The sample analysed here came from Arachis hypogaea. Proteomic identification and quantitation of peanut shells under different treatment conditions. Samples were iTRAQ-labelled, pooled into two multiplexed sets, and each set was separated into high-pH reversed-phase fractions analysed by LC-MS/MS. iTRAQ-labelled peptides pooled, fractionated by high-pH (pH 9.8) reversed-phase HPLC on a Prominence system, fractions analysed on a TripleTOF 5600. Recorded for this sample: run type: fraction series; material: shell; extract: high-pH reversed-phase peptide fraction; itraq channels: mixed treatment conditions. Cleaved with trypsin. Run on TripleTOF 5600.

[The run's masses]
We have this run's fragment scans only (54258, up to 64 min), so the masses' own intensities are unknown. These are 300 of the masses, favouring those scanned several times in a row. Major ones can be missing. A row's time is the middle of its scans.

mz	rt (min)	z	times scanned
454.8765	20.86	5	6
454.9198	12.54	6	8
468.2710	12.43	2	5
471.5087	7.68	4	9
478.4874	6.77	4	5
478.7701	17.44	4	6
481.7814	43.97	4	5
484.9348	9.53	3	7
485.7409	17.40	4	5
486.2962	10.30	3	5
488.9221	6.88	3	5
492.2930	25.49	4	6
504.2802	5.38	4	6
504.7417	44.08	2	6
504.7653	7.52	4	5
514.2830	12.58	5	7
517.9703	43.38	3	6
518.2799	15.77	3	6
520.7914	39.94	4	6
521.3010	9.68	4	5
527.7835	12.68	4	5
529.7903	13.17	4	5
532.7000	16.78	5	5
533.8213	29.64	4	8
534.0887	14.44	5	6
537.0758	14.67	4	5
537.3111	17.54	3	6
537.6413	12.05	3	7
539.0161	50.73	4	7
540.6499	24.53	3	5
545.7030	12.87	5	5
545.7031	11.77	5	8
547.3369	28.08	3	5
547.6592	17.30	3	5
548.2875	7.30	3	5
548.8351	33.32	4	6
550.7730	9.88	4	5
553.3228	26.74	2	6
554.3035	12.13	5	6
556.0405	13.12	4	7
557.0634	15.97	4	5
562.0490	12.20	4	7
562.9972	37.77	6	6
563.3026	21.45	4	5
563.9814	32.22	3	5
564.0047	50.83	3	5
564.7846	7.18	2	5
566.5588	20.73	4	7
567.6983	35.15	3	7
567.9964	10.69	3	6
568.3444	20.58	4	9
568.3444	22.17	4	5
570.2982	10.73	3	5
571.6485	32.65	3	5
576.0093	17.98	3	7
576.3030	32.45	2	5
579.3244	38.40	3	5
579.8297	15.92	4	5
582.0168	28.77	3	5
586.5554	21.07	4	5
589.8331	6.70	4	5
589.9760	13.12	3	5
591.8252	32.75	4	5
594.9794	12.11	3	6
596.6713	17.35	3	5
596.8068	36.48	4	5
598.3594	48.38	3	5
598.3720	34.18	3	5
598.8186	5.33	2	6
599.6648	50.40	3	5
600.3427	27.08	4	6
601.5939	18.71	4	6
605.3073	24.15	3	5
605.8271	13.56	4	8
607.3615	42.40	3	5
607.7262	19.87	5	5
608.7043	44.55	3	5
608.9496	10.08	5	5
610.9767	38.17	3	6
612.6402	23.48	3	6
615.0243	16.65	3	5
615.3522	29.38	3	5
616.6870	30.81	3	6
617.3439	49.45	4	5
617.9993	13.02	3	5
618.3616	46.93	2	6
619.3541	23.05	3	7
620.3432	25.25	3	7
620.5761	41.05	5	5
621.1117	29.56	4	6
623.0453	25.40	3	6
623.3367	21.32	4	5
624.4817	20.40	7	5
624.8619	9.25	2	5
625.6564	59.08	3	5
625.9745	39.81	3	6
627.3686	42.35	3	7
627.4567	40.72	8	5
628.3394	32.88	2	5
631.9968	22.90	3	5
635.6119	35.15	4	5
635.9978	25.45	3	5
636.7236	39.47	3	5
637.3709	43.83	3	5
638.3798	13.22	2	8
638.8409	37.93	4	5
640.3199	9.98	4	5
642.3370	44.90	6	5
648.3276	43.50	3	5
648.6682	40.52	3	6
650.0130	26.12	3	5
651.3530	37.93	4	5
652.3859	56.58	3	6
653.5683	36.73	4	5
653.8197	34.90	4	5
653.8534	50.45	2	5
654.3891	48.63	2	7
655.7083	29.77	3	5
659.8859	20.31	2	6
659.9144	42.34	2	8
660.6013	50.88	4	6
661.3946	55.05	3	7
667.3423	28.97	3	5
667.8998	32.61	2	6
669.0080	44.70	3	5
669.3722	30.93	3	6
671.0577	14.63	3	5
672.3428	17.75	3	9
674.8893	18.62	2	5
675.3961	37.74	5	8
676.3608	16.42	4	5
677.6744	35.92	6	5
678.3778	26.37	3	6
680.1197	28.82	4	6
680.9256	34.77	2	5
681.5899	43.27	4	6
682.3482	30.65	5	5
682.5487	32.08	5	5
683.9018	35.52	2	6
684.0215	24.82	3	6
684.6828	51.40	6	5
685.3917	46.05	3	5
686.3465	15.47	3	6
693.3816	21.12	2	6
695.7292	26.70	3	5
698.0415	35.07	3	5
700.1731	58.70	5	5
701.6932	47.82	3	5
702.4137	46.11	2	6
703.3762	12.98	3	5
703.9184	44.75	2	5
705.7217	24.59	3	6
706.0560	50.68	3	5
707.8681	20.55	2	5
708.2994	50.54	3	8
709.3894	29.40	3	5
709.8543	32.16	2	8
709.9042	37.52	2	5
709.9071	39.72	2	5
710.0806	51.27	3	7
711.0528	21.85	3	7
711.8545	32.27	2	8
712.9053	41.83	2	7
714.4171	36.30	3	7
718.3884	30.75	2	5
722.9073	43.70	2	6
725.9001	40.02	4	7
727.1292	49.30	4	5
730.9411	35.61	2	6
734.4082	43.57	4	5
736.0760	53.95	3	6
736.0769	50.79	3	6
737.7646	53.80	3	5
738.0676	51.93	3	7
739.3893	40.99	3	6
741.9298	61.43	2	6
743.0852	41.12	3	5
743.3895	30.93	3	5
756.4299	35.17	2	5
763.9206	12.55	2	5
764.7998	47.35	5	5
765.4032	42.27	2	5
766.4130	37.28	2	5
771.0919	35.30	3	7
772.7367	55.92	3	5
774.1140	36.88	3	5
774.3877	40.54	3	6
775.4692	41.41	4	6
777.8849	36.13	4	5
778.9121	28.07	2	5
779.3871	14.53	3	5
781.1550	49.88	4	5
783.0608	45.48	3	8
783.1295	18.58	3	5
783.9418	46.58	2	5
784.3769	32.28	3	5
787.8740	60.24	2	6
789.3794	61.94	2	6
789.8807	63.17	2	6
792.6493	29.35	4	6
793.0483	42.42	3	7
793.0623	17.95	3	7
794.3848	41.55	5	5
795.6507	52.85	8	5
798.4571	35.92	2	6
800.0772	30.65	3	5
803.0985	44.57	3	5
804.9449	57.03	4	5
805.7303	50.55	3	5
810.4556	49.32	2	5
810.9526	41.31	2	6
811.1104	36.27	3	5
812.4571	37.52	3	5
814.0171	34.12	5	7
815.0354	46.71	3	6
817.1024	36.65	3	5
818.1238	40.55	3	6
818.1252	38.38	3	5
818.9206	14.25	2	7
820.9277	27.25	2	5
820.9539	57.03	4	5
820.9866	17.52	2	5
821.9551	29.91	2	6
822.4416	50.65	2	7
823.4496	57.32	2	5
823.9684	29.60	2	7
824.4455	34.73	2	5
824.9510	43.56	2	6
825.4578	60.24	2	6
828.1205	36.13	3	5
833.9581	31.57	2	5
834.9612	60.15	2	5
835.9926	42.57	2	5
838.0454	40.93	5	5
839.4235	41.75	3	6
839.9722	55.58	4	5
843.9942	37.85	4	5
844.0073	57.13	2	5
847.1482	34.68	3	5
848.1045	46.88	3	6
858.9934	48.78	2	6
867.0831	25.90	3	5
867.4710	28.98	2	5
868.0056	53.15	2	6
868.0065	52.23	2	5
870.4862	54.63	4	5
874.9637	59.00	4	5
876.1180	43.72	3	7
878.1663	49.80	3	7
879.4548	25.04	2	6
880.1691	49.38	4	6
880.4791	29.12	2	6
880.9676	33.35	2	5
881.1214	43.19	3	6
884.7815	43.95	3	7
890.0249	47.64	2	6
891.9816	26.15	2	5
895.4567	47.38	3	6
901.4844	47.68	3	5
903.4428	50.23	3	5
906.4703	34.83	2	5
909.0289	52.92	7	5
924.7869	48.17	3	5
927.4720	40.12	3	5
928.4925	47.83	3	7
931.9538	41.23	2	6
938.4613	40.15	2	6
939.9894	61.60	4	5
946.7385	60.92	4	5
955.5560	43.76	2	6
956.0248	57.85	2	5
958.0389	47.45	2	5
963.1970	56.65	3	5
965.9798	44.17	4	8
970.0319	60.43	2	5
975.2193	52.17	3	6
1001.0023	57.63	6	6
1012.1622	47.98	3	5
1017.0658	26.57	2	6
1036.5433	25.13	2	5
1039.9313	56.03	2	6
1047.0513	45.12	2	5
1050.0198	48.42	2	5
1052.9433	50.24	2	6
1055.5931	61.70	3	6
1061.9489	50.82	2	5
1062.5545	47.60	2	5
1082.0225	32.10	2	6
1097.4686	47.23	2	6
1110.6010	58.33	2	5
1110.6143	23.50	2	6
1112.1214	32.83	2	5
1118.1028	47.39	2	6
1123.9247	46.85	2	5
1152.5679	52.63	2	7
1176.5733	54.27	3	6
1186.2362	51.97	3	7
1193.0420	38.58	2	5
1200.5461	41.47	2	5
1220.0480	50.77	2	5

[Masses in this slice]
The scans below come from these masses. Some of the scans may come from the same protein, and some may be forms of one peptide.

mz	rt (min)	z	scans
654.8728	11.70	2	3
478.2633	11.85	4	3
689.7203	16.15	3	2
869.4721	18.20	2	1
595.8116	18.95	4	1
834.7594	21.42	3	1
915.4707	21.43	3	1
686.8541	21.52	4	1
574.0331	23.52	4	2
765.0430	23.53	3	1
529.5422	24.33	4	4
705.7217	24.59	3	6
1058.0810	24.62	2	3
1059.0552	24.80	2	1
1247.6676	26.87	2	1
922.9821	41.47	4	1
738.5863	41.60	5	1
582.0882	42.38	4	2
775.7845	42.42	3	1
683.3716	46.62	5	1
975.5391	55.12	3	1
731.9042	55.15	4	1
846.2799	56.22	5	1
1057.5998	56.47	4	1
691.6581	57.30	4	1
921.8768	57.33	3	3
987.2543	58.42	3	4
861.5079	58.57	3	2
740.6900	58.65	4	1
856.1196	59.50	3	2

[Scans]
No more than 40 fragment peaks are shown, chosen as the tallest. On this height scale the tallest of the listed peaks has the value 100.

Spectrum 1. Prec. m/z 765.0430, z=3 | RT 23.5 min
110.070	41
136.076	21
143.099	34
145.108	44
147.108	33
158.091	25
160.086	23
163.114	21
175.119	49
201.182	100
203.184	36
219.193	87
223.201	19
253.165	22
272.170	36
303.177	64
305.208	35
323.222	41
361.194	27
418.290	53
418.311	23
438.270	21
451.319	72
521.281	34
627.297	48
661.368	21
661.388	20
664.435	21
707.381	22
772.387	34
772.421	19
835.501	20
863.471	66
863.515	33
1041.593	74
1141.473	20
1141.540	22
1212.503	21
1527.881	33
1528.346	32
Putative peptide: [iTRAQ8plex]-TSVDGVFAAGDVQDHEWR
How sure: fairly high
Fragment ions: 110.070 (Imm-H); 158.091 (y1-NH3); 175.119 (y1); 305.208 (cleaved tag); 361.194 (y2); 627.297 (y4); 707.381 (b4); 863.471 (b6); 1141.473 (y9)

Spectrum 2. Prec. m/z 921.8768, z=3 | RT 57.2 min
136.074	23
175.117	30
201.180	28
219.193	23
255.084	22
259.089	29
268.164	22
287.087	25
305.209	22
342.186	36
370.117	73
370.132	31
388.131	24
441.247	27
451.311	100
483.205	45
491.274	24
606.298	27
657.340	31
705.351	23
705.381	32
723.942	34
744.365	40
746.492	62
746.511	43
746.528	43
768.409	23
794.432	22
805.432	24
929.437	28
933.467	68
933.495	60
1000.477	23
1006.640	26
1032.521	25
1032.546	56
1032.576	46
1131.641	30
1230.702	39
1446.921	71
Putative peptide: [iTRAQ8plex]-GEDVVEVVVSPPFVFLPVVK[iTRAQ8plex]
How sure: high
Fragment ions: 342.186 (internal PPF); 451.311 (y1); 491.274 (b2); 606.298 (b3); 705.381 (b4); 723.942 (y10^2+); 746.511 (y4); 933.495 (b6); 1032.546 (b7); 1131.641 (b8); 1230.702 (b9); 1446.921 (y10)

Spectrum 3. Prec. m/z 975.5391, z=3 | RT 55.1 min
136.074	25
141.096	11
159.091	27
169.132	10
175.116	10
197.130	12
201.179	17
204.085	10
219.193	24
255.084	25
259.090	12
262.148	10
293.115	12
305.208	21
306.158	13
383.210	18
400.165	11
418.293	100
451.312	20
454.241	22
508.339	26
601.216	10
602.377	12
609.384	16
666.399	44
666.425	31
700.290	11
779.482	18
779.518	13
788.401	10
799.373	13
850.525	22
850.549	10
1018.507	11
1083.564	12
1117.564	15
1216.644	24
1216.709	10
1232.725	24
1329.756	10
Putative peptide: [iTRAQ8plex]-IPSWN[Deamidated]N[Deamidated]VVLAYEPVWAIGTGK[iTRAQ8plex]
How sure: fairly high
Fragment ions: 136.074 (Imm-Y); 159.091 (Imm-W); 305.208 (cleaved tag); 418.293 (b1); 451.312 (y1); 454.241 (internal PVWA); 508.339 (y2); 602.377 (b3); 609.384 (y3); 666.399 (y4); 700.290 (internal PSWN[Deamidated]N[Deamidated]V); 779.482 (y5); 850.525 (y6); 1018.507 (b6); 1117.564 (b7); 1216.644 (b8); 1232.725 (y9)

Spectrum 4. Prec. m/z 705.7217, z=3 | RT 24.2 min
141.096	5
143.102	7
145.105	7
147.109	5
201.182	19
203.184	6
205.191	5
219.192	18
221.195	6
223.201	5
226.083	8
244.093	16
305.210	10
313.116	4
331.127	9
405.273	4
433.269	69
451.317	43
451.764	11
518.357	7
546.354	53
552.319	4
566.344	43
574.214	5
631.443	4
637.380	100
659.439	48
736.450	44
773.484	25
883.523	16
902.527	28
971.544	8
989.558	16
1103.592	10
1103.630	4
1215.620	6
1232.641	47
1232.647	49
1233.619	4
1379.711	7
Putative peptide: [iTRAQ8plex]-QLLNESNEFVADK[iTRAQ8plex]
How sure: high
Fragment ions: 226.083 (internal NE-H2O); 244.093 (internal NE); 305.210 (cleaved tag); 313.116 (internal NES-H2O); 331.127 (internal NES); 405.273 (a1); 433.269 (b1); 451.317 (y1); 518.357 (a2); 546.354 (b2); 566.344 (y2); 631.443 (a3); 637.380 (y3); 659.439 (b3); 736.450 (y4); 773.484 (b4); 883.523 (y5); 902.527 (b5); 971.544 (b6-H2O); 989.558 (b6); 1103.592 (b7); 1215.620 (b8-NH3); 1232.641 (b8); 1379.711 (b9)

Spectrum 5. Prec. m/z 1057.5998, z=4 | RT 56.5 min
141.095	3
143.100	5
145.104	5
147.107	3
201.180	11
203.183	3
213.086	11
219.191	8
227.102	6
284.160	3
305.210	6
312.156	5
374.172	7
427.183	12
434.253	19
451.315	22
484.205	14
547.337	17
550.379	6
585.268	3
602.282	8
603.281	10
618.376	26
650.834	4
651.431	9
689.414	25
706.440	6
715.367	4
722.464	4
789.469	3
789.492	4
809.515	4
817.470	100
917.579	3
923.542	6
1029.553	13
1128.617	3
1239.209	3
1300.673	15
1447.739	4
Putative peptide: [iTRAQ8plex]-ELAAQPDVDGFLVGGASLK[iTRAQ8plex]PEFIDIINSATVK[iTRAQ8plex]
How sure: high
Fragment ions: 213.086 (internal PD); 227.102 (internal PE); 305.210 (cleaved tag); 312.156 (internal PDV); 374.172 (internal PEF); 427.183 (internal PDVD); 434.253 (b1); 451.315 (y1); 484.205 (internal PDVDG); 547.337 (b2); 550.379 (y2); 602.282 (internal PEFID); 618.376 (b3); 651.431 (y3); 689.414 (b4); 715.367 (internal PEFIDI); 722.464 (y4); 809.515 (y5); 817.470 (b5); 923.542 (y6); 1029.553 (b7); 1128.617 (b8); 1239.209 (b19^2+); 1300.673 (b10); 1447.739 (b11)

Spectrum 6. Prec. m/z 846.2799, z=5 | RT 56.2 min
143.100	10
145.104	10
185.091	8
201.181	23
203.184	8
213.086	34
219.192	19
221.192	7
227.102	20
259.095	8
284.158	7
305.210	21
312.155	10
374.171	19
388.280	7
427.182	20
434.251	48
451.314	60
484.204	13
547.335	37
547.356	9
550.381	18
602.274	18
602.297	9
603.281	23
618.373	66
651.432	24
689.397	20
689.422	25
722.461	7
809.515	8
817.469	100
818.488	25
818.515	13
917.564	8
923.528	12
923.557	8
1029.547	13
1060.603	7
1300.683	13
Same neutral mass as scan 5, at another charge and at about the same time. Recurring here: that scan's b7, b10, y1, y2, y3, y4, y5 and y6.
Putative peptide: [iTRAQ8plex]-ELAAQPDVDGFLVGGASLK[iTRAQ8plex]PEFIDIINSATVK[iTRAQ8plex]
How sure: fairly high
Fragment ions: 185.091 (internal PD-CO); 213.086 (internal PD); 227.102 (internal PE); 305.210 (cleaved tag); 312.155 (internal PDV); 374.171 (internal PEF); 427.182 (internal PDVD); 434.251 (b1); 451.314 (y1); 484.204 (internal PDVDG); 547.335 (b2); 550.381 (y2); 618.373 (b3); 651.432 (y3); 689.422 (b4); 722.461 (y4); 809.515 (y5); 817.469 (b5); 923.557 (y6); 1029.547 (b7); 1300.683 (b10)

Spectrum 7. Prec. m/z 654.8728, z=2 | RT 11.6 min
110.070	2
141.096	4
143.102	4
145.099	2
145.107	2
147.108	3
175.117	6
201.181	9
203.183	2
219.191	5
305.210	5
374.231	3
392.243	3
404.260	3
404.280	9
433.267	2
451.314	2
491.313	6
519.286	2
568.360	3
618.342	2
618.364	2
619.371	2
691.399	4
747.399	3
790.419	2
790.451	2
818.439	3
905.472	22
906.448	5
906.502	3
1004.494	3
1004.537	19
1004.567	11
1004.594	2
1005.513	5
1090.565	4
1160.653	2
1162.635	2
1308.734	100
Putative peptide: [iTRAQ8plex]-VSAEVASSVR
How sure: high
Fragment ions: 175.117 (y1); 305.210 (cleaved tag); 404.280 (b1); 491.313 (b2); 519.286 (y5); 618.364 (y6); 691.399 (b4); 747.399 (y7); 790.451 (b5); 818.439 (y8); 905.472 (y9); 1308.734 (precursor)

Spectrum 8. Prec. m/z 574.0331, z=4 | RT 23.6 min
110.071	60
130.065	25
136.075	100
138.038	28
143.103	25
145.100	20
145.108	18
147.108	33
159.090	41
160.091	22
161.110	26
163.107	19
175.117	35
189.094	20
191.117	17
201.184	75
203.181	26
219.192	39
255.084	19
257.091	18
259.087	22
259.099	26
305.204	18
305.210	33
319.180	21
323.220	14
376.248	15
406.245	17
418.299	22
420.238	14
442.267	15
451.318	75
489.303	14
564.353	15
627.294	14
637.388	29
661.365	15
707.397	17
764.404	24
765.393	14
Same neutral mass as scan 1, at another charge and at about the same time. The peaks in common include that scan's b4, y1 and y4.
Putative peptide: [iTRAQ8plex]-TSVDGVFAAGDVQDHEWR
How sure: low
Fragment ions: 110.071 (Imm-H); 159.090 (Imm-W); 175.117 (y1); 305.210 (cleaved tag); 627.294 (y4); 707.397 (b4); 764.404 (b5)

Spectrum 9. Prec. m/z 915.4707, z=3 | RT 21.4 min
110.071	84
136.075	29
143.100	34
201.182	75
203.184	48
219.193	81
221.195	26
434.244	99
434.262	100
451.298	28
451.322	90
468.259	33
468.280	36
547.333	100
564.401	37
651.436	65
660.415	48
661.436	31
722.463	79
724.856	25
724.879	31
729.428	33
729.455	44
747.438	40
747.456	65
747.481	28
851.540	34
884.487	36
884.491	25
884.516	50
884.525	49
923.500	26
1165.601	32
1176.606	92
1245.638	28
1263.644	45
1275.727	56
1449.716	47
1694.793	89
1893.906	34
Putative peptide: [iTRAQ8plex]-ELISHYESQGMDAQEASIK[iTRAQ8plex]
How sure: high
Fragment ions: 110.071 (Imm-H); 136.075 (Imm-Y); 434.262 (b1); 451.322 (y1); 547.333 (b2); 564.401 (y2); 651.436 (y3); 660.415 (b3); 722.463 (y4); 724.879 (b10^2+); 729.455 (b4-H2O); 747.456 (b4); 884.516 (b5); 1176.606 (b7); 1245.638 (b8-H2O); 1263.644 (b8); 1694.793 (b12); 1893.906 (b14)

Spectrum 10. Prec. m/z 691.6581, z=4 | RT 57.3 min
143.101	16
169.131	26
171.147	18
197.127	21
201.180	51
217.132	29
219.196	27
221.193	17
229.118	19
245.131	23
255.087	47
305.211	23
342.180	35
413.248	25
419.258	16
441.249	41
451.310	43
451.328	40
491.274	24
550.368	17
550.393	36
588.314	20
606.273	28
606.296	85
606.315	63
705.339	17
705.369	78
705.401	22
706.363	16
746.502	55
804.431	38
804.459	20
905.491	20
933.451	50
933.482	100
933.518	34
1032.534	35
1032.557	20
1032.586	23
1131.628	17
The same neutral mass as scan 2, in a different charge state and at about the same time. Shared peaks include that scan's b2, b3, b4, b6, b7, b8, y1 and y4.
Putative peptide: [iTRAQ8plex]-GEDVVEVVVSPPFVFLPVVK[iTRAQ8plex]
How sure: high
Fragment ions: 305.211 (cleaved tag); 342.180 (internal PPF); 441.249 (internal PPFV); 451.310 (y1); 491.274 (b2); 550.393 (y2); 588.314 (internal PPFVF); 606.296 (b3); 705.369 (b4); 746.502 (y4); 804.431 (b5); 933.482 (b6); 1032.557 (b7); 1131.628 (b8)

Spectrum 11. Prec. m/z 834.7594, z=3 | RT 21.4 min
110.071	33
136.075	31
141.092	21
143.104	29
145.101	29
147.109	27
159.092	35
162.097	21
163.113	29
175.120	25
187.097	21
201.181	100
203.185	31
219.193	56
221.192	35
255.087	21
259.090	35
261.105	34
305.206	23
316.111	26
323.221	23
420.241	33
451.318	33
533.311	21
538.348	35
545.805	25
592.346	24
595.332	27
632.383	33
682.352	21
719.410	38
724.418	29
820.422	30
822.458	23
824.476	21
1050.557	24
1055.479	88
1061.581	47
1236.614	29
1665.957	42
Putative peptide: [iTRAQ8plex]-DLVSIDNVGDIPETSNTHNR picked at isotope +2
How sure: medium
Fragment ions: 110.071 (Imm-H); 175.120 (y1); 420.241 (b1); 632.383 (b3); 719.410 (b4); 1055.479 (y9); 1061.581 (b7)

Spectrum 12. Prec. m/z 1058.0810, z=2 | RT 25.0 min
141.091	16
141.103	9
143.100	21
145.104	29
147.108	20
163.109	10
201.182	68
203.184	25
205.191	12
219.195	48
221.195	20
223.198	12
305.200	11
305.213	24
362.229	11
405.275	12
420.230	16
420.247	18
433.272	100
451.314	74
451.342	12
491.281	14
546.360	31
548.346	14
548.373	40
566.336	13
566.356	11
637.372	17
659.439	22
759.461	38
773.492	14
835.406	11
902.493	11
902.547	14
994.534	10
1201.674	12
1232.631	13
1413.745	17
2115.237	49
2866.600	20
Same neutral mass as scan 4, in a different charge state. Shared peaks include scan 4's b1, b2, b3, b4, b8, y1, y2 and y3.
Putative peptide: [iTRAQ8plex]-QLLNESNEFVADK[iTRAQ8plex]
How sure: high
Fragment ions: 305.213 (cleaved tag); 405.275 (a1); 433.272 (b1); 451.314 (y1); 546.360 (b2); 566.336 (y2); 637.372 (y3); 659.439 (b3); 773.492 (b4); 994.534 (y6-H2O); 1232.631 (b8)

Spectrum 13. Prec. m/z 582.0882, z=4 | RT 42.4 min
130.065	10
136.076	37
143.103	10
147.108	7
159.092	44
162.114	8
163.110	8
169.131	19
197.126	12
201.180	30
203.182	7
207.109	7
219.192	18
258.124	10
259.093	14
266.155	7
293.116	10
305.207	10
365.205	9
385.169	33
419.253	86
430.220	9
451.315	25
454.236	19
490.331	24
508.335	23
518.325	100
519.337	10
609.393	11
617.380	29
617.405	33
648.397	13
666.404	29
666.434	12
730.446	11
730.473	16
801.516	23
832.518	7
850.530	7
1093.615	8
Compared with scan 3, this peptide measures about 599.27 Da lighter. The peaks in common include scan 3's y1, y2, y3, y4 and y6.
Putative peptide: [iTRAQ8plex]-NVVLAYEPVWAIGTGK[iTRAQ8plex]
How sure: high
Fragment ions: 136.076 (Imm-Y); 159.092 (Imm-W); 169.131 (internal PV-CO); 197.126 (internal PV); 258.124 (internal WA); 419.253 (b1); 451.315 (y1); 490.331 (a2); 508.335 (y2); 518.325 (b2); 609.393 (y3); 648.397 (y4-H2O); 666.404 (y4); 730.473 (b4); 801.516 (b5); 832.518 (y6-H2O); 850.530 (y6); 1093.615 (b7)

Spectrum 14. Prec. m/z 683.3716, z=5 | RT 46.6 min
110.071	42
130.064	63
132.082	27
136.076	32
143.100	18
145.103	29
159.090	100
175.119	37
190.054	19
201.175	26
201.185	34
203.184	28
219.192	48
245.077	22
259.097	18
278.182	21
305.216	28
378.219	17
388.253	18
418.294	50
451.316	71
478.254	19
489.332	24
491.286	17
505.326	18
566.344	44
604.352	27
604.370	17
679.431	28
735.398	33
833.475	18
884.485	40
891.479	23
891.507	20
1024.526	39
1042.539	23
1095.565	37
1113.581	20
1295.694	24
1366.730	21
Putative peptide: [iTRAQ8plex]-LHAEEASALSAAAVNHSLEIWTQLDK[iTRAQ8plex]
How sure: fairly high
Fragment ions: 110.071 (Imm-H); 159.090 (Imm-W); 278.182 (b2^2+); 378.219 (b4^2+); 418.294 (b1); 451.316 (y1); 478.254 (b6^2+); 566.344 (y2); 604.352 (y7^2+); 679.431 (y3); 884.485 (b5); 891.507 (y5-NH3); 1024.526 (b7-H2O); 1042.539 (b7); 1095.565 (b8-H2O); 1113.581 (b8); 1295.694 (b10-H2O); 1366.730 (b11-H2O)

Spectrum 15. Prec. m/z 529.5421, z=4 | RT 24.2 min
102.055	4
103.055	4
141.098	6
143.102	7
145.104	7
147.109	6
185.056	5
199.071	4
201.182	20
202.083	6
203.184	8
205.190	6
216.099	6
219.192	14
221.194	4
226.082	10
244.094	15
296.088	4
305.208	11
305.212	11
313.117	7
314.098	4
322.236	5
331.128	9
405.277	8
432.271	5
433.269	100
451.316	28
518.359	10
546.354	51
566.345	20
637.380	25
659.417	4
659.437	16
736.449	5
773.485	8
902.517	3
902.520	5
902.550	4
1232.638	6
The same neutral mass as scan 4, at another charge and at about the same time. The peaks in common include scan 4's b3, b4, b5, b8, y1, y2, y3 and y4.
Putative peptide: [iTRAQ8plex]-QLLNESNEFVADK[iTRAQ8plex]
How sure: high
Fragment ions: 102.055 (Imm-E); 202.083 (internal SN); 216.099 (internal NE-CO); 226.082 (internal NE-H2O); 244.094 (internal NE); 305.212 (cleaved tag); 405.277 (a1); 433.269 (b1); 451.316 (y1); 518.359 (a2); 546.354 (b2); 566.345 (y2); 637.380 (y3); 659.437 (b3); 736.449 (y4); 773.485 (b4); 902.520 (b5); 1232.638 (b8)

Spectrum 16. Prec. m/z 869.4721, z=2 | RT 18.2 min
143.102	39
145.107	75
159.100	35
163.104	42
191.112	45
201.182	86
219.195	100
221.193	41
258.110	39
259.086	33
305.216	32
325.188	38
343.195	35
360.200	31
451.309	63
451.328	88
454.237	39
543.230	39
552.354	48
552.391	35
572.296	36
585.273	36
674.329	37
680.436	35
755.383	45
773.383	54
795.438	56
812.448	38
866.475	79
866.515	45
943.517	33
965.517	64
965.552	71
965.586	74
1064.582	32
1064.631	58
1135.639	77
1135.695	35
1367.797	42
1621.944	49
Putative peptide: EAGITMAVVADQTK[iTRAQ8plex]
How sure: fairly high
Fragment ions: 258.110 (b3); 343.195 (internal AGIT); 454.237 (b5-H2O); 585.273 (b6-H2O); 674.329 (b7); 680.436 (y3); 755.383 (b8-H2O); 773.383 (b8); 795.438 (y4); 866.475 (y5); 965.552 (y6); 1064.631 (y7)

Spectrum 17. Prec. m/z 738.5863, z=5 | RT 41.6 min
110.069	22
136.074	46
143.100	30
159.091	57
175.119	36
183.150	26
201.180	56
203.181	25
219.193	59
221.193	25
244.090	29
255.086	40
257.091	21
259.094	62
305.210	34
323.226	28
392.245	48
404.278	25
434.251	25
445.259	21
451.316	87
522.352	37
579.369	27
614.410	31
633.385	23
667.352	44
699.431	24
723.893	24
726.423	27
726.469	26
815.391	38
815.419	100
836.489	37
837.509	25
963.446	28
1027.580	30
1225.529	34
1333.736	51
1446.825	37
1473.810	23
Putative peptide: [iTRAQ8plex]-SPPLHPGTNQLLADQDNFDPISVLPTGFTHR
How sure: fairly high
Fragment ions: 110.069 (Imm-H); 175.119 (y1); 392.245 (b1); 445.259 (internal PPLH); 667.352 (b10^2+); 699.431 (b4); 723.893 (b11^2+); 815.419 (y7); 836.489 (b5); 1027.580 (y9); 1333.736 (b10); 1446.825 (b11)

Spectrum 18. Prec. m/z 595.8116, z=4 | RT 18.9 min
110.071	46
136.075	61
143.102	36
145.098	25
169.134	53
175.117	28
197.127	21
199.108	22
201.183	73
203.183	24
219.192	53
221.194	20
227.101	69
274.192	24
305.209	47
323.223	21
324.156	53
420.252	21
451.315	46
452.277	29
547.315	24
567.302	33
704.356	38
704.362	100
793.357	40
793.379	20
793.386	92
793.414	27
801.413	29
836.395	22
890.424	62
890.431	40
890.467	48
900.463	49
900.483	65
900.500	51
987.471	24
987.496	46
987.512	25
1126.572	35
Putative peptide: [iTRAQ8plex]-FHDPVPEPVAPPPEYQTR
How sure: high
Fragment ions: 110.071 (Imm-H); 136.075 (Imm-Y); 175.117 (y1); 305.209 (cleaved tag); 324.156 (internal PEP); 452.277 (b1); 704.362 (b3); 793.386 (y6); 801.413 (b4); 890.431 (y7); 900.483 (b5); 987.471 (y8); 1126.572 (b7)

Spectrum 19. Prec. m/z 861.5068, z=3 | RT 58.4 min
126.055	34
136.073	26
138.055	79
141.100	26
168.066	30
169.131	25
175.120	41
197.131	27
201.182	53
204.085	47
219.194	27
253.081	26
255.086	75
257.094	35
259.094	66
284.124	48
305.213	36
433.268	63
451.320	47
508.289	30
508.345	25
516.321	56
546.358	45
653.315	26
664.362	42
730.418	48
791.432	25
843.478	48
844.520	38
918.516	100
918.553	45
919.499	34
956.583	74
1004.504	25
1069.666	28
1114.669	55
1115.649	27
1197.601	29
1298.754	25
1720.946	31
Putative peptide: [iTRAQ8plex]-QIIN[Deamidated]SGPVIASQLLLVDEVIR
How sure: fairly high
Fragment ions: 175.120 (y1); 305.213 (cleaved tag); 433.268 (b1); 516.321 (y4); 546.358 (b2); 730.418 (y6); 843.478 (y7); 918.516 (b6); 956.583 (y8); 1069.666 (y9); 1298.754 (b10)

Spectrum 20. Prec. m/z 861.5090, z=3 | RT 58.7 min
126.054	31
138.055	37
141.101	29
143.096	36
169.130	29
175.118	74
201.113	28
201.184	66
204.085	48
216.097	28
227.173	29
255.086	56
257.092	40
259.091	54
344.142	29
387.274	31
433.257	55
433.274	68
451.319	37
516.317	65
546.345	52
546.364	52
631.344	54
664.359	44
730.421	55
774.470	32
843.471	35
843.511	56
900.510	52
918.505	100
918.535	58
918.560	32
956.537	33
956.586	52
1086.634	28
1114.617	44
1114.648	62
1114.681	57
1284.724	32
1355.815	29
The same precursor as scan 19 and at about the same time. Shared peaks include scan 19's b1, b2, b6, y1, y4, y6 and y8.
Putative peptide: [iTRAQ8plex]-QIIN[Deamidated]SGPVIASQLLLVDEVIR
How sure: high
Fragment ions: 175.118 (y1); 387.274 (y3); 433.274 (b1); 516.317 (y4); 546.364 (b2); 631.344 (y5); 730.421 (y6); 774.470 (b4); 843.511 (y7); 900.510 (b6-H2O); 918.535 (b6); 956.586 (y8); 1114.648 (b8); 1355.815 (y12)

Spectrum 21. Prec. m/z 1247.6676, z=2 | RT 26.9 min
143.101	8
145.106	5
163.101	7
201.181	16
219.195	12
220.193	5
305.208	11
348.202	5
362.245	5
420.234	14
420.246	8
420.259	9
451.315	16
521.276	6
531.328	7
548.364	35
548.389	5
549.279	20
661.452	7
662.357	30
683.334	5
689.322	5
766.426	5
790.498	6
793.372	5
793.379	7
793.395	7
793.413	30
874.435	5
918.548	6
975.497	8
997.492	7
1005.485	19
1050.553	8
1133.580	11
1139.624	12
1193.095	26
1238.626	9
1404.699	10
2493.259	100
Putative peptide: [iTRAQ8plex]-DELMPDQSALATQELPK[iTRAQ8plex]
How sure: high
Fragment ions: 420.246 (b1); 451.315 (y1); 548.364 (y2); 549.279 (b2); 661.452 (y3); 662.357 (b3); 790.498 (y4); 793.413 (b4); 918.548 (y5); 1005.485 (b6); 1404.699 (b10)

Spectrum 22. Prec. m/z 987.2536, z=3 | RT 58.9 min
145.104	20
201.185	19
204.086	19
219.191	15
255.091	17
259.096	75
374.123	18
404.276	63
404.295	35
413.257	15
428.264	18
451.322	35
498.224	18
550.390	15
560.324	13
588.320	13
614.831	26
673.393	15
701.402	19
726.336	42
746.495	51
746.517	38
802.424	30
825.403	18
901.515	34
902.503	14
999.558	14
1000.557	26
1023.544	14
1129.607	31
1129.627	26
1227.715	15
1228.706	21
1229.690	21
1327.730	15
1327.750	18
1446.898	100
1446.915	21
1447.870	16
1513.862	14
Against scan 2, this peptide measures about 196.13 Da heavier. Shared peaks include that scan's y1, y4 and y10. Moved by the same mass: that scan's b3 to 802.424 (b5 here), b6 to 1129.607 (b8 here), b8 to 1327.750 (b10 here).
Putative peptide: [iTRAQ8plex]-VPGEDVVEVVVSPPFVFLPVVK[iTRAQ8plex]
How sure: fairly high
Fragment ions: 404.276 (b1); 451.322 (y1); 498.224 (internal PGEDV); 550.390 (y2); 588.320 (internal PPFVF); 701.402 (internal PPFVFL); 746.517 (y4); 802.424 (b5); 1000.557 (b7); 1129.607 (b8); 1327.750 (b10); 1446.898 (y10); 1513.862 (b12)

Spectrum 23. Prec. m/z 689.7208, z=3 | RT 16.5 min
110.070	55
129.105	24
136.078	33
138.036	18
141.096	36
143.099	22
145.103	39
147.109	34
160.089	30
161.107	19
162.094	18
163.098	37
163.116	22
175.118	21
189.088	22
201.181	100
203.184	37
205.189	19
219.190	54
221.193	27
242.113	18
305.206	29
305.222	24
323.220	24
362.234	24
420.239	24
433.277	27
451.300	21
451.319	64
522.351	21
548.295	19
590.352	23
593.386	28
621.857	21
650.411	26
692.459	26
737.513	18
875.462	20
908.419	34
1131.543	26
Putative peptide: [iTRAQ8plex]-GAN[Deamidated]GTN[Deamidated]SPGSIIVAAK[iTRAQ8plex]
How sure: high
Fragment ions: 242.113 (internal SPG); 362.234 (b1); 433.277 (b2); 451.300 (y6-NH3^2+); 451.319 (y1); 522.351 (y2); 548.295 (b3); 593.386 (y3); 692.459 (y4); 908.419 (b7); 1131.543 (b10-H2O)

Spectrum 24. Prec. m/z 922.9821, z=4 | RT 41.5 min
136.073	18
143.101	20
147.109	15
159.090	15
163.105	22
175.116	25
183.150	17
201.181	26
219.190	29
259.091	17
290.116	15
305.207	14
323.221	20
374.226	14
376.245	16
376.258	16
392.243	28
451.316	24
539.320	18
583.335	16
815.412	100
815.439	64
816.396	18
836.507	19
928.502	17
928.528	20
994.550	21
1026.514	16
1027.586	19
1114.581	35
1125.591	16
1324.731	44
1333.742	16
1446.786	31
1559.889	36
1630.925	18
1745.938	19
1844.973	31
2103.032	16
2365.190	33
Same neutral mass as scan 17, in a different charge state and at about the same time. Shared peaks include that scan's b1, b5, b10, y1, y7 and y9.
Putative peptide: [iTRAQ8plex]-SPPLHPGTNQLLADQDNFDPISVLPTGFTHR
How sure: fairly high
Fragment ions: 175.116 (y1); 392.243 (b1); 815.412 (y7); 836.507 (b5); 928.502 (y8); 1027.586 (y9); 1114.581 (y10); 1125.591 (b18^2+); 1324.731 (y12); 1333.742 (b10); 1446.786 (b11); 1559.889 (b12); 1630.925 (b13); 1745.938 (b14); 2365.190 (b19)

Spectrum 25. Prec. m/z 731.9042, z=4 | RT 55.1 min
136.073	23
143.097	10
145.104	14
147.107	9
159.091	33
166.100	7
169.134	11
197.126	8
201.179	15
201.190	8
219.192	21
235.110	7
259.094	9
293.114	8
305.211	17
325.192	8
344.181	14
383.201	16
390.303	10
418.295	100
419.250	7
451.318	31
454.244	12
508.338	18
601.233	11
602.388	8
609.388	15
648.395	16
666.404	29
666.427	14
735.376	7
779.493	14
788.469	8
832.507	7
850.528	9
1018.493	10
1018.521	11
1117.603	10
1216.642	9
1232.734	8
Same neutral mass as scan 3, at another charge and at about the same time. The peaks in common include that scan's b8, y1, y2, y3, y4, y5, y6 and y9.
Putative peptide: [iTRAQ8plex]-IPSWN[Deamidated]N[Deamidated]VVLAYEPVWAIGTGK[iTRAQ8plex]
How sure: high
Fragment ions: 136.073 (Imm-Y); 159.091 (Imm-W); 293.114 (internal YE); 305.211 (cleaved tag); 325.192 (y4-NH3^2+); 390.303 (a1); 418.295 (b1); 451.318 (y1); 454.244 (internal PVWA); 508.338 (y2); 602.388 (b3); 609.388 (y3); 648.395 (y4-H2O); 666.404 (y4); 779.493 (y5); 788.469 (b4); 832.507 (y6-H2O); 850.528 (y6); 1018.521 (b6); 1117.603 (b7); 1216.642 (b8); 1232.734 (y9)

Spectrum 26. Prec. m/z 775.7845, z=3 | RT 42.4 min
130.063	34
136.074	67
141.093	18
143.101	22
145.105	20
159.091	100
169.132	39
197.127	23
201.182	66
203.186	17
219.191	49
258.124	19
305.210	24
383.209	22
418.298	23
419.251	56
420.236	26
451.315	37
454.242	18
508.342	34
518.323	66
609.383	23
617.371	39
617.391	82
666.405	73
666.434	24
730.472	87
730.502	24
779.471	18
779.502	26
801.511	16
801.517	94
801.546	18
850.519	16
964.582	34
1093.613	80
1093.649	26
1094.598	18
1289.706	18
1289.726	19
Same neutral mass as scan 13, in a different charge state and at about the same time. Shared peaks include that scan's b4, b5, b7, y1, y2, y3, y4 and y6.
Putative peptide: [iTRAQ8plex]-NVVLAYEPVWAIGTGK[iTRAQ8plex]
How sure: high
Fragment ions: 136.074 (Imm-Y); 159.091 (Imm-W); 169.132 (internal PV-CO); 197.127 (internal PV); 258.124 (internal WA); 305.210 (cleaved tag); 383.209 (internal PVW); 419.251 (b1); 451.315 (y1); 454.242 (internal PVWA); 508.342 (y2); 518.323 (b2); 609.383 (y3); 617.391 (b3); 666.405 (y4); 730.472 (b4); 779.502 (y5); 801.511 (b5); 850.519 (y6); 964.582 (b6); 1093.613 (b7); 1289.726 (b9)

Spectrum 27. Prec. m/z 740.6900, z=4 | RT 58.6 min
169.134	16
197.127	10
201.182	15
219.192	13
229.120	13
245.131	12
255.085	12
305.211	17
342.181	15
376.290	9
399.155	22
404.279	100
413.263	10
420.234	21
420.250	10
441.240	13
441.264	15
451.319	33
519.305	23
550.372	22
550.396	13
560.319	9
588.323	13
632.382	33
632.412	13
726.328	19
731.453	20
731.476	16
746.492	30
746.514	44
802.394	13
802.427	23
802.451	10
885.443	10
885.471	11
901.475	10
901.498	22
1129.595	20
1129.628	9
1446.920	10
The same neutral mass as scan 22, at another charge and at about the same time. The peaks in common include that scan's b1, b5, b8, y1, y2, y4 and y10.
Putative peptide: [iTRAQ8plex]-VPGEDVVEVVVSPPFVFLPVVK[iTRAQ8plex]
How sure: fairly high
Fragment ions: 342.181 (internal PPF); 376.290 (a1); 399.155 (internal PGED); 404.279 (b1); 451.319 (y1); 550.396 (y2); 588.323 (internal PPFVF); 746.514 (y4); 802.427 (b5); 901.498 (b6); 1129.595 (b8); 1446.920 (y10)

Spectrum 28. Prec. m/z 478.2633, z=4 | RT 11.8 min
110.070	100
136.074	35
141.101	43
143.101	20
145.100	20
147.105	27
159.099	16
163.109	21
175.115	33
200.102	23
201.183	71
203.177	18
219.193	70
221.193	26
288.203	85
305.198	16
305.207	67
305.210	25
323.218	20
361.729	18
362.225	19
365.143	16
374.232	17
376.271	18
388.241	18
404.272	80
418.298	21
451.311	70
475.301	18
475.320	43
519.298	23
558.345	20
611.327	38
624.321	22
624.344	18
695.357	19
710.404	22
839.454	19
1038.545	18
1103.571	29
Putative peptide: [iTRAQ8plex]-VATPAQAQEVHADLR
How sure: fairly high
Fragment ions: 110.070 (Imm-H); 288.203 (y2); 475.320 (b2); 558.345 (b3-H2O); 611.327 (y5); 710.404 (y6); 1038.545 (y9)

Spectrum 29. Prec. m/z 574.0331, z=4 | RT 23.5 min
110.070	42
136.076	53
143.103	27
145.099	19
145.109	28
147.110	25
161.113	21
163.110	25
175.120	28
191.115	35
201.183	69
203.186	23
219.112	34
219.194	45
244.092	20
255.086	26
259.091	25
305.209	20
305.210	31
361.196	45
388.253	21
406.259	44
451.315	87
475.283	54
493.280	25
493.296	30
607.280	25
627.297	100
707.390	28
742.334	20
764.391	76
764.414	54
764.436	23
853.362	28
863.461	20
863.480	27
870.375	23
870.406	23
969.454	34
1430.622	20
Same neutral mass as scan 1, at another charge and at about the same time. Shared peaks include scan 1's b4, b6, y1, y2 and y4.
Putative peptide: [iTRAQ8plex]-TSVDGVFAAGDVQDHEWR
How sure: high
Fragment ions: 110.070 (Imm-H); 175.120 (y1); 219.112 (internal FA); 244.092 (internal QD); 305.210 (cleaved tag); 361.196 (y2); 406.259 (b1); 475.283 (b2-H2O); 493.296 (b2); 627.297 (y4); 707.390 (b4); 742.334 (y5); 764.414 (b5); 853.362 (y6-NH3); 863.480 (b6); 870.375 (y6); 969.454 (y7); 1430.622 (y12)

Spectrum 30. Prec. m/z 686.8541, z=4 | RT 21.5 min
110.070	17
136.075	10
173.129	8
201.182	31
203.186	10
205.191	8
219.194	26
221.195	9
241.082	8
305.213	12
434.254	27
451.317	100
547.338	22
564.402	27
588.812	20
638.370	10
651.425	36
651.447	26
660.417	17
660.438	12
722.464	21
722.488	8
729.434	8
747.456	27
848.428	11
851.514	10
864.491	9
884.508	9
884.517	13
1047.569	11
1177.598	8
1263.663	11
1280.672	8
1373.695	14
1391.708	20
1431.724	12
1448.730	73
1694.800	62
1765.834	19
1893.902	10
The same neutral mass as scan 9, at another charge and at about the same time. Recurring here: that scan's b5, b8, b12, b14, y1, y2, y3 and y4.
Putative peptide: [iTRAQ8plex]-ELISHYESQGMDAQEASIK[iTRAQ8plex]
How sure: high
Fragment ions: 110.070 (Imm-H); 136.075 (Imm-Y); 305.213 (cleaved tag); 434.254 (b1); 451.317 (y1); 547.338 (b2); 564.402 (y2); 588.812 (b7^2+); 651.425 (y3); 660.417 (b3); 722.464 (y4); 729.434 (b4-H2O); 747.456 (b4); 851.514 (y5); 884.517 (b5); 1047.569 (b6); 1263.663 (b8); 1373.695 (b9-H2O); 1391.708 (b9); 1448.730 (b10); 1694.800 (b12); 1765.834 (b13); 1893.902 (b14)

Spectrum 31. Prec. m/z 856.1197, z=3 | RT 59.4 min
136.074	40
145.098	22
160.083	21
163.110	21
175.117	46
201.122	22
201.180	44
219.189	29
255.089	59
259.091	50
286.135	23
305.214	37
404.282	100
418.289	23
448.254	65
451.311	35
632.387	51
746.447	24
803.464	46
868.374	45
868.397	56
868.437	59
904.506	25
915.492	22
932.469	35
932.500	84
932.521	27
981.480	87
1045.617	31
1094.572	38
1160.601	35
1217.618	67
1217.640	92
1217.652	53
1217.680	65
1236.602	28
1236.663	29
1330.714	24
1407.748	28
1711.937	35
Putative peptide: [iTRAQ8plex]-VLDNGEIDGIAALISSMDATTR
How sure: high
Fragment ions: 175.117 (y1); 201.122 (internal IS); 305.214 (cleaved tag); 404.282 (b1); 448.254 (y4); 632.387 (b3); 746.447 (b4); 803.464 (b5); 868.374 (y8); 904.506 (a6); 932.500 (b6); 981.480 (y9); 1094.572 (y10); 1160.601 (b8); 1217.640 (b9); 1236.602 (y12); 1330.714 (b10)

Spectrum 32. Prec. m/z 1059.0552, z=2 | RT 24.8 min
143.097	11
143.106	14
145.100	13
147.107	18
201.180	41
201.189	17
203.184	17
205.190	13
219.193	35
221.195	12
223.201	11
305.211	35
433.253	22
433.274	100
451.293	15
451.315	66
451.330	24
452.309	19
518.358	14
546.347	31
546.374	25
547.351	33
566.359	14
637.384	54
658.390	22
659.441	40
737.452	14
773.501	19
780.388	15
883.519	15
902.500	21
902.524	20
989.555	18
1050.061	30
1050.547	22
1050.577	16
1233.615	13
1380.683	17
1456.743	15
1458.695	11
Putative peptide: [iTRAQ8plex]-QLLNESN[Deamidated]EFVADK[iTRAQ8plex] picked at isotope +1
How sure: medium
Fragment ions: 305.211 (cleaved tag); 433.274 (b1); 451.315 (y1); 518.358 (a2); 546.347 (b2); 547.351 (b2 isotope); 637.384 (y3); 659.441 (b3); 883.519 (y5); 902.524 (b5); 989.555 (b6); 1050.061 (precursor-NH3^2+); 1233.615 (b8); 1380.683 (b9)

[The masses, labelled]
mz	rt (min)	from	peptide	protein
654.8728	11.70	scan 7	[iTRAQ8plex]-VSAEVASSVR	Triosephosphate isomerase (A0A444Y8D3)
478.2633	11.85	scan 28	[iTRAQ8plex]-VATPAQAQEVHADLR	Triosephosphate isomerase (A0A444Y8D3)
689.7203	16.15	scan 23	[iTRAQ8plex]-GAN[Deamidated]GTN[Deamidated]SPGSIIVAAK[iTRAQ8plex]	Agenet domain-containing protein (A0A444Z8R7)
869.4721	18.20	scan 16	EAGITMAVVADQTK[iTRAQ8plex]	Triosephosphate isomerase (A0A444Y8D3)
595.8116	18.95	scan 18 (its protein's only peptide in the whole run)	[iTRAQ8plex]-FHDPVPEPVAPPPEYQTR	PB1 domain-containing protein (A0A444ZX26) (rests on one peptide)
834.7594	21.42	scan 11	[iTRAQ8plex]-DLVSIDNVGDIPETSNTHNR picked at isotope +2 (uncertain)	Agenet domain-containing protein (A0A444Z8R7), if the peptide is right
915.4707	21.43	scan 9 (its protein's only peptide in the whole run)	[iTRAQ8plex]-ELISHYESQGMDAQEASIK[iTRAQ8plex]	Uncharacterized protein (A0A444XZG5) (rests on one peptide)
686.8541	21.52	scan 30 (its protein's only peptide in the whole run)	[iTRAQ8plex]-ELISHYESQGMDAQEASIK[iTRAQ8plex]	Uncharacterized protein (A0A444XZG5) (rests on one peptide)
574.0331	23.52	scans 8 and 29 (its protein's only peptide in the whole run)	[iTRAQ8plex]-TSVDGVFAAGDVQDHEWR	Thioredoxin reductase (A0A445CLN0) (rests on one peptide)
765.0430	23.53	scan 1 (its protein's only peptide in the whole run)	[iTRAQ8plex]-TSVDGVFAAGDVQDHEWR	Thioredoxin reductase (A0A445CLN0) (rests on one peptide)
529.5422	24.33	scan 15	[iTRAQ8plex]-QLLNESNEFVADK[iTRAQ8plex]	Triosephosphate isomerase (A0A444Y8D3)
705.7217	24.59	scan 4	[iTRAQ8plex]-QLLNESNEFVADK[iTRAQ8plex]	Triosephosphate isomerase (A0A444Y8D3)
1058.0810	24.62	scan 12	[iTRAQ8plex]-QLLNESNEFVADK[iTRAQ8plex]	Triosephosphate isomerase (A0A444Y8D3)
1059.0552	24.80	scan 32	[iTRAQ8plex]-QLLNESN[Deamidated]EFVADK[iTRAQ8plex] picked at isotope +1 (uncertain)	Triosephosphate isomerase (A0A444Y8D3), if the peptide is right
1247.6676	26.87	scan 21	[iTRAQ8plex]-DELMPDQSALATQELPK[iTRAQ8plex]	Agenet domain-containing protein (A0A444Z8R7)
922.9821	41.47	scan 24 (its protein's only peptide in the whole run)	[iTRAQ8plex]-SPPLHPGTNQLLADQDNFDPISVLPTGFTHR	Glycosyltransferase (A0A6B9V2A3) (rests on one peptide)
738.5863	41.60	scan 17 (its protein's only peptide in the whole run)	[iTRAQ8plex]-SPPLHPGTNQLLADQDNFDPISVLPTGFTHR	Glycosyltransferase (A0A6B9V2A3) (rests on one peptide)
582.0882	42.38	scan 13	[iTRAQ8plex]-NVVLAYEPVWAIGTGK[iTRAQ8plex]	Triosephosphate isomerase (A0A444Y8D3)
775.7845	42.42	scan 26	[iTRAQ8plex]-NVVLAYEPVWAIGTGK[iTRAQ8plex]	Triosephosphate isomerase (A0A444Y8D3)
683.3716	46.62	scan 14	[iTRAQ8plex]-LHAEEASALSAAAVNHSLEIWTQLDK[iTRAQ8plex]	Agenet domain-containing protein (A0A444Z8R7)
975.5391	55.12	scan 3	[iTRAQ8plex]-IPSWN[Deamidated]N[Deamidated]VVLAYEPVWAIGTGK[iTRAQ8plex]	Triosephosphate isomerase (A0A444Y8D3)
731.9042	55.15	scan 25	[iTRAQ8plex]-IPSWN[Deamidated]N[Deamidated]VVLAYEPVWAIGTGK[iTRAQ8plex]	Triosephosphate isomerase (A0A444Y8D3)
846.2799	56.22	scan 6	[iTRAQ8plex]-ELAAQPDVDGFLVGGASLK[iTRAQ8plex]PEFIDIINSATVK[iTRAQ8plex]	Triosephosphate isomerase (A0A444Y8D3)
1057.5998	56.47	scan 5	[iTRAQ8plex]-ELAAQPDVDGFLVGGASLK[iTRAQ8plex]PEFIDIINSATVK[iTRAQ8plex]	Triosephosphate isomerase (A0A444Y8D3)
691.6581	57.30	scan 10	[iTRAQ8plex]-GEDVVEVVVSPPFVFLPVVK[iTRAQ8plex]	Triosephosphate isomerase (A0A444Y8D3)
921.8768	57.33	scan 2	[iTRAQ8plex]-GEDVVEVVVSPPFVFLPVVK[iTRAQ8plex]	Triosephosphate isomerase (A0A444Y8D3)
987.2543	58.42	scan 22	[iTRAQ8plex]-VPGEDVVEVVVSPPFVFLPVVK[iTRAQ8plex]	Triosephosphate isomerase (A0A444Y8D3)
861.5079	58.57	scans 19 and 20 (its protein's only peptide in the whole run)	[iTRAQ8plex]-QIIN[Deamidated]SGPVIASQLLLVDEVIR	T-complex protein 1 subunit zeta (A0A445D9Y2) (rests on one peptide)
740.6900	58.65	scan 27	[iTRAQ8plex]-VPGEDVVEVVVSPPFVFLPVVK[iTRAQ8plex]	Triosephosphate isomerase (A0A444Y8D3)
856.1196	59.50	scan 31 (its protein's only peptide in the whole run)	[iTRAQ8plex]-VLDNGEIDGIAALISSMDATTR	Aminoacyl-transfer RNA synthetases class-II family profile domain-containing protein (A0A444Z2V8) (rests on one peptide)

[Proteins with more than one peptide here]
- Scans 2, 3, 4, 5, 6, 7, 10, 12, 13, 15, 16, 22, 25, 26, 27 and 28: 9 peptides of Triosephosphate isomerase (Ahy_B08g094191, A0A444Y8D3). These scans cover residues 32-53, 101-113, 136-149, 155-190, 197-206 and 220-251 of its 252 residues. Scan 32 may belong here too.
- Scans 14, 21 and 23: 3 peptides of Agenet domain-containing protein (Ahy_B05g078990, A0A444Z8R7). These scans cover residues 373-389, 1332-1357 and 1444-1459 of its 2097 residues. Scan 11 may belong here too.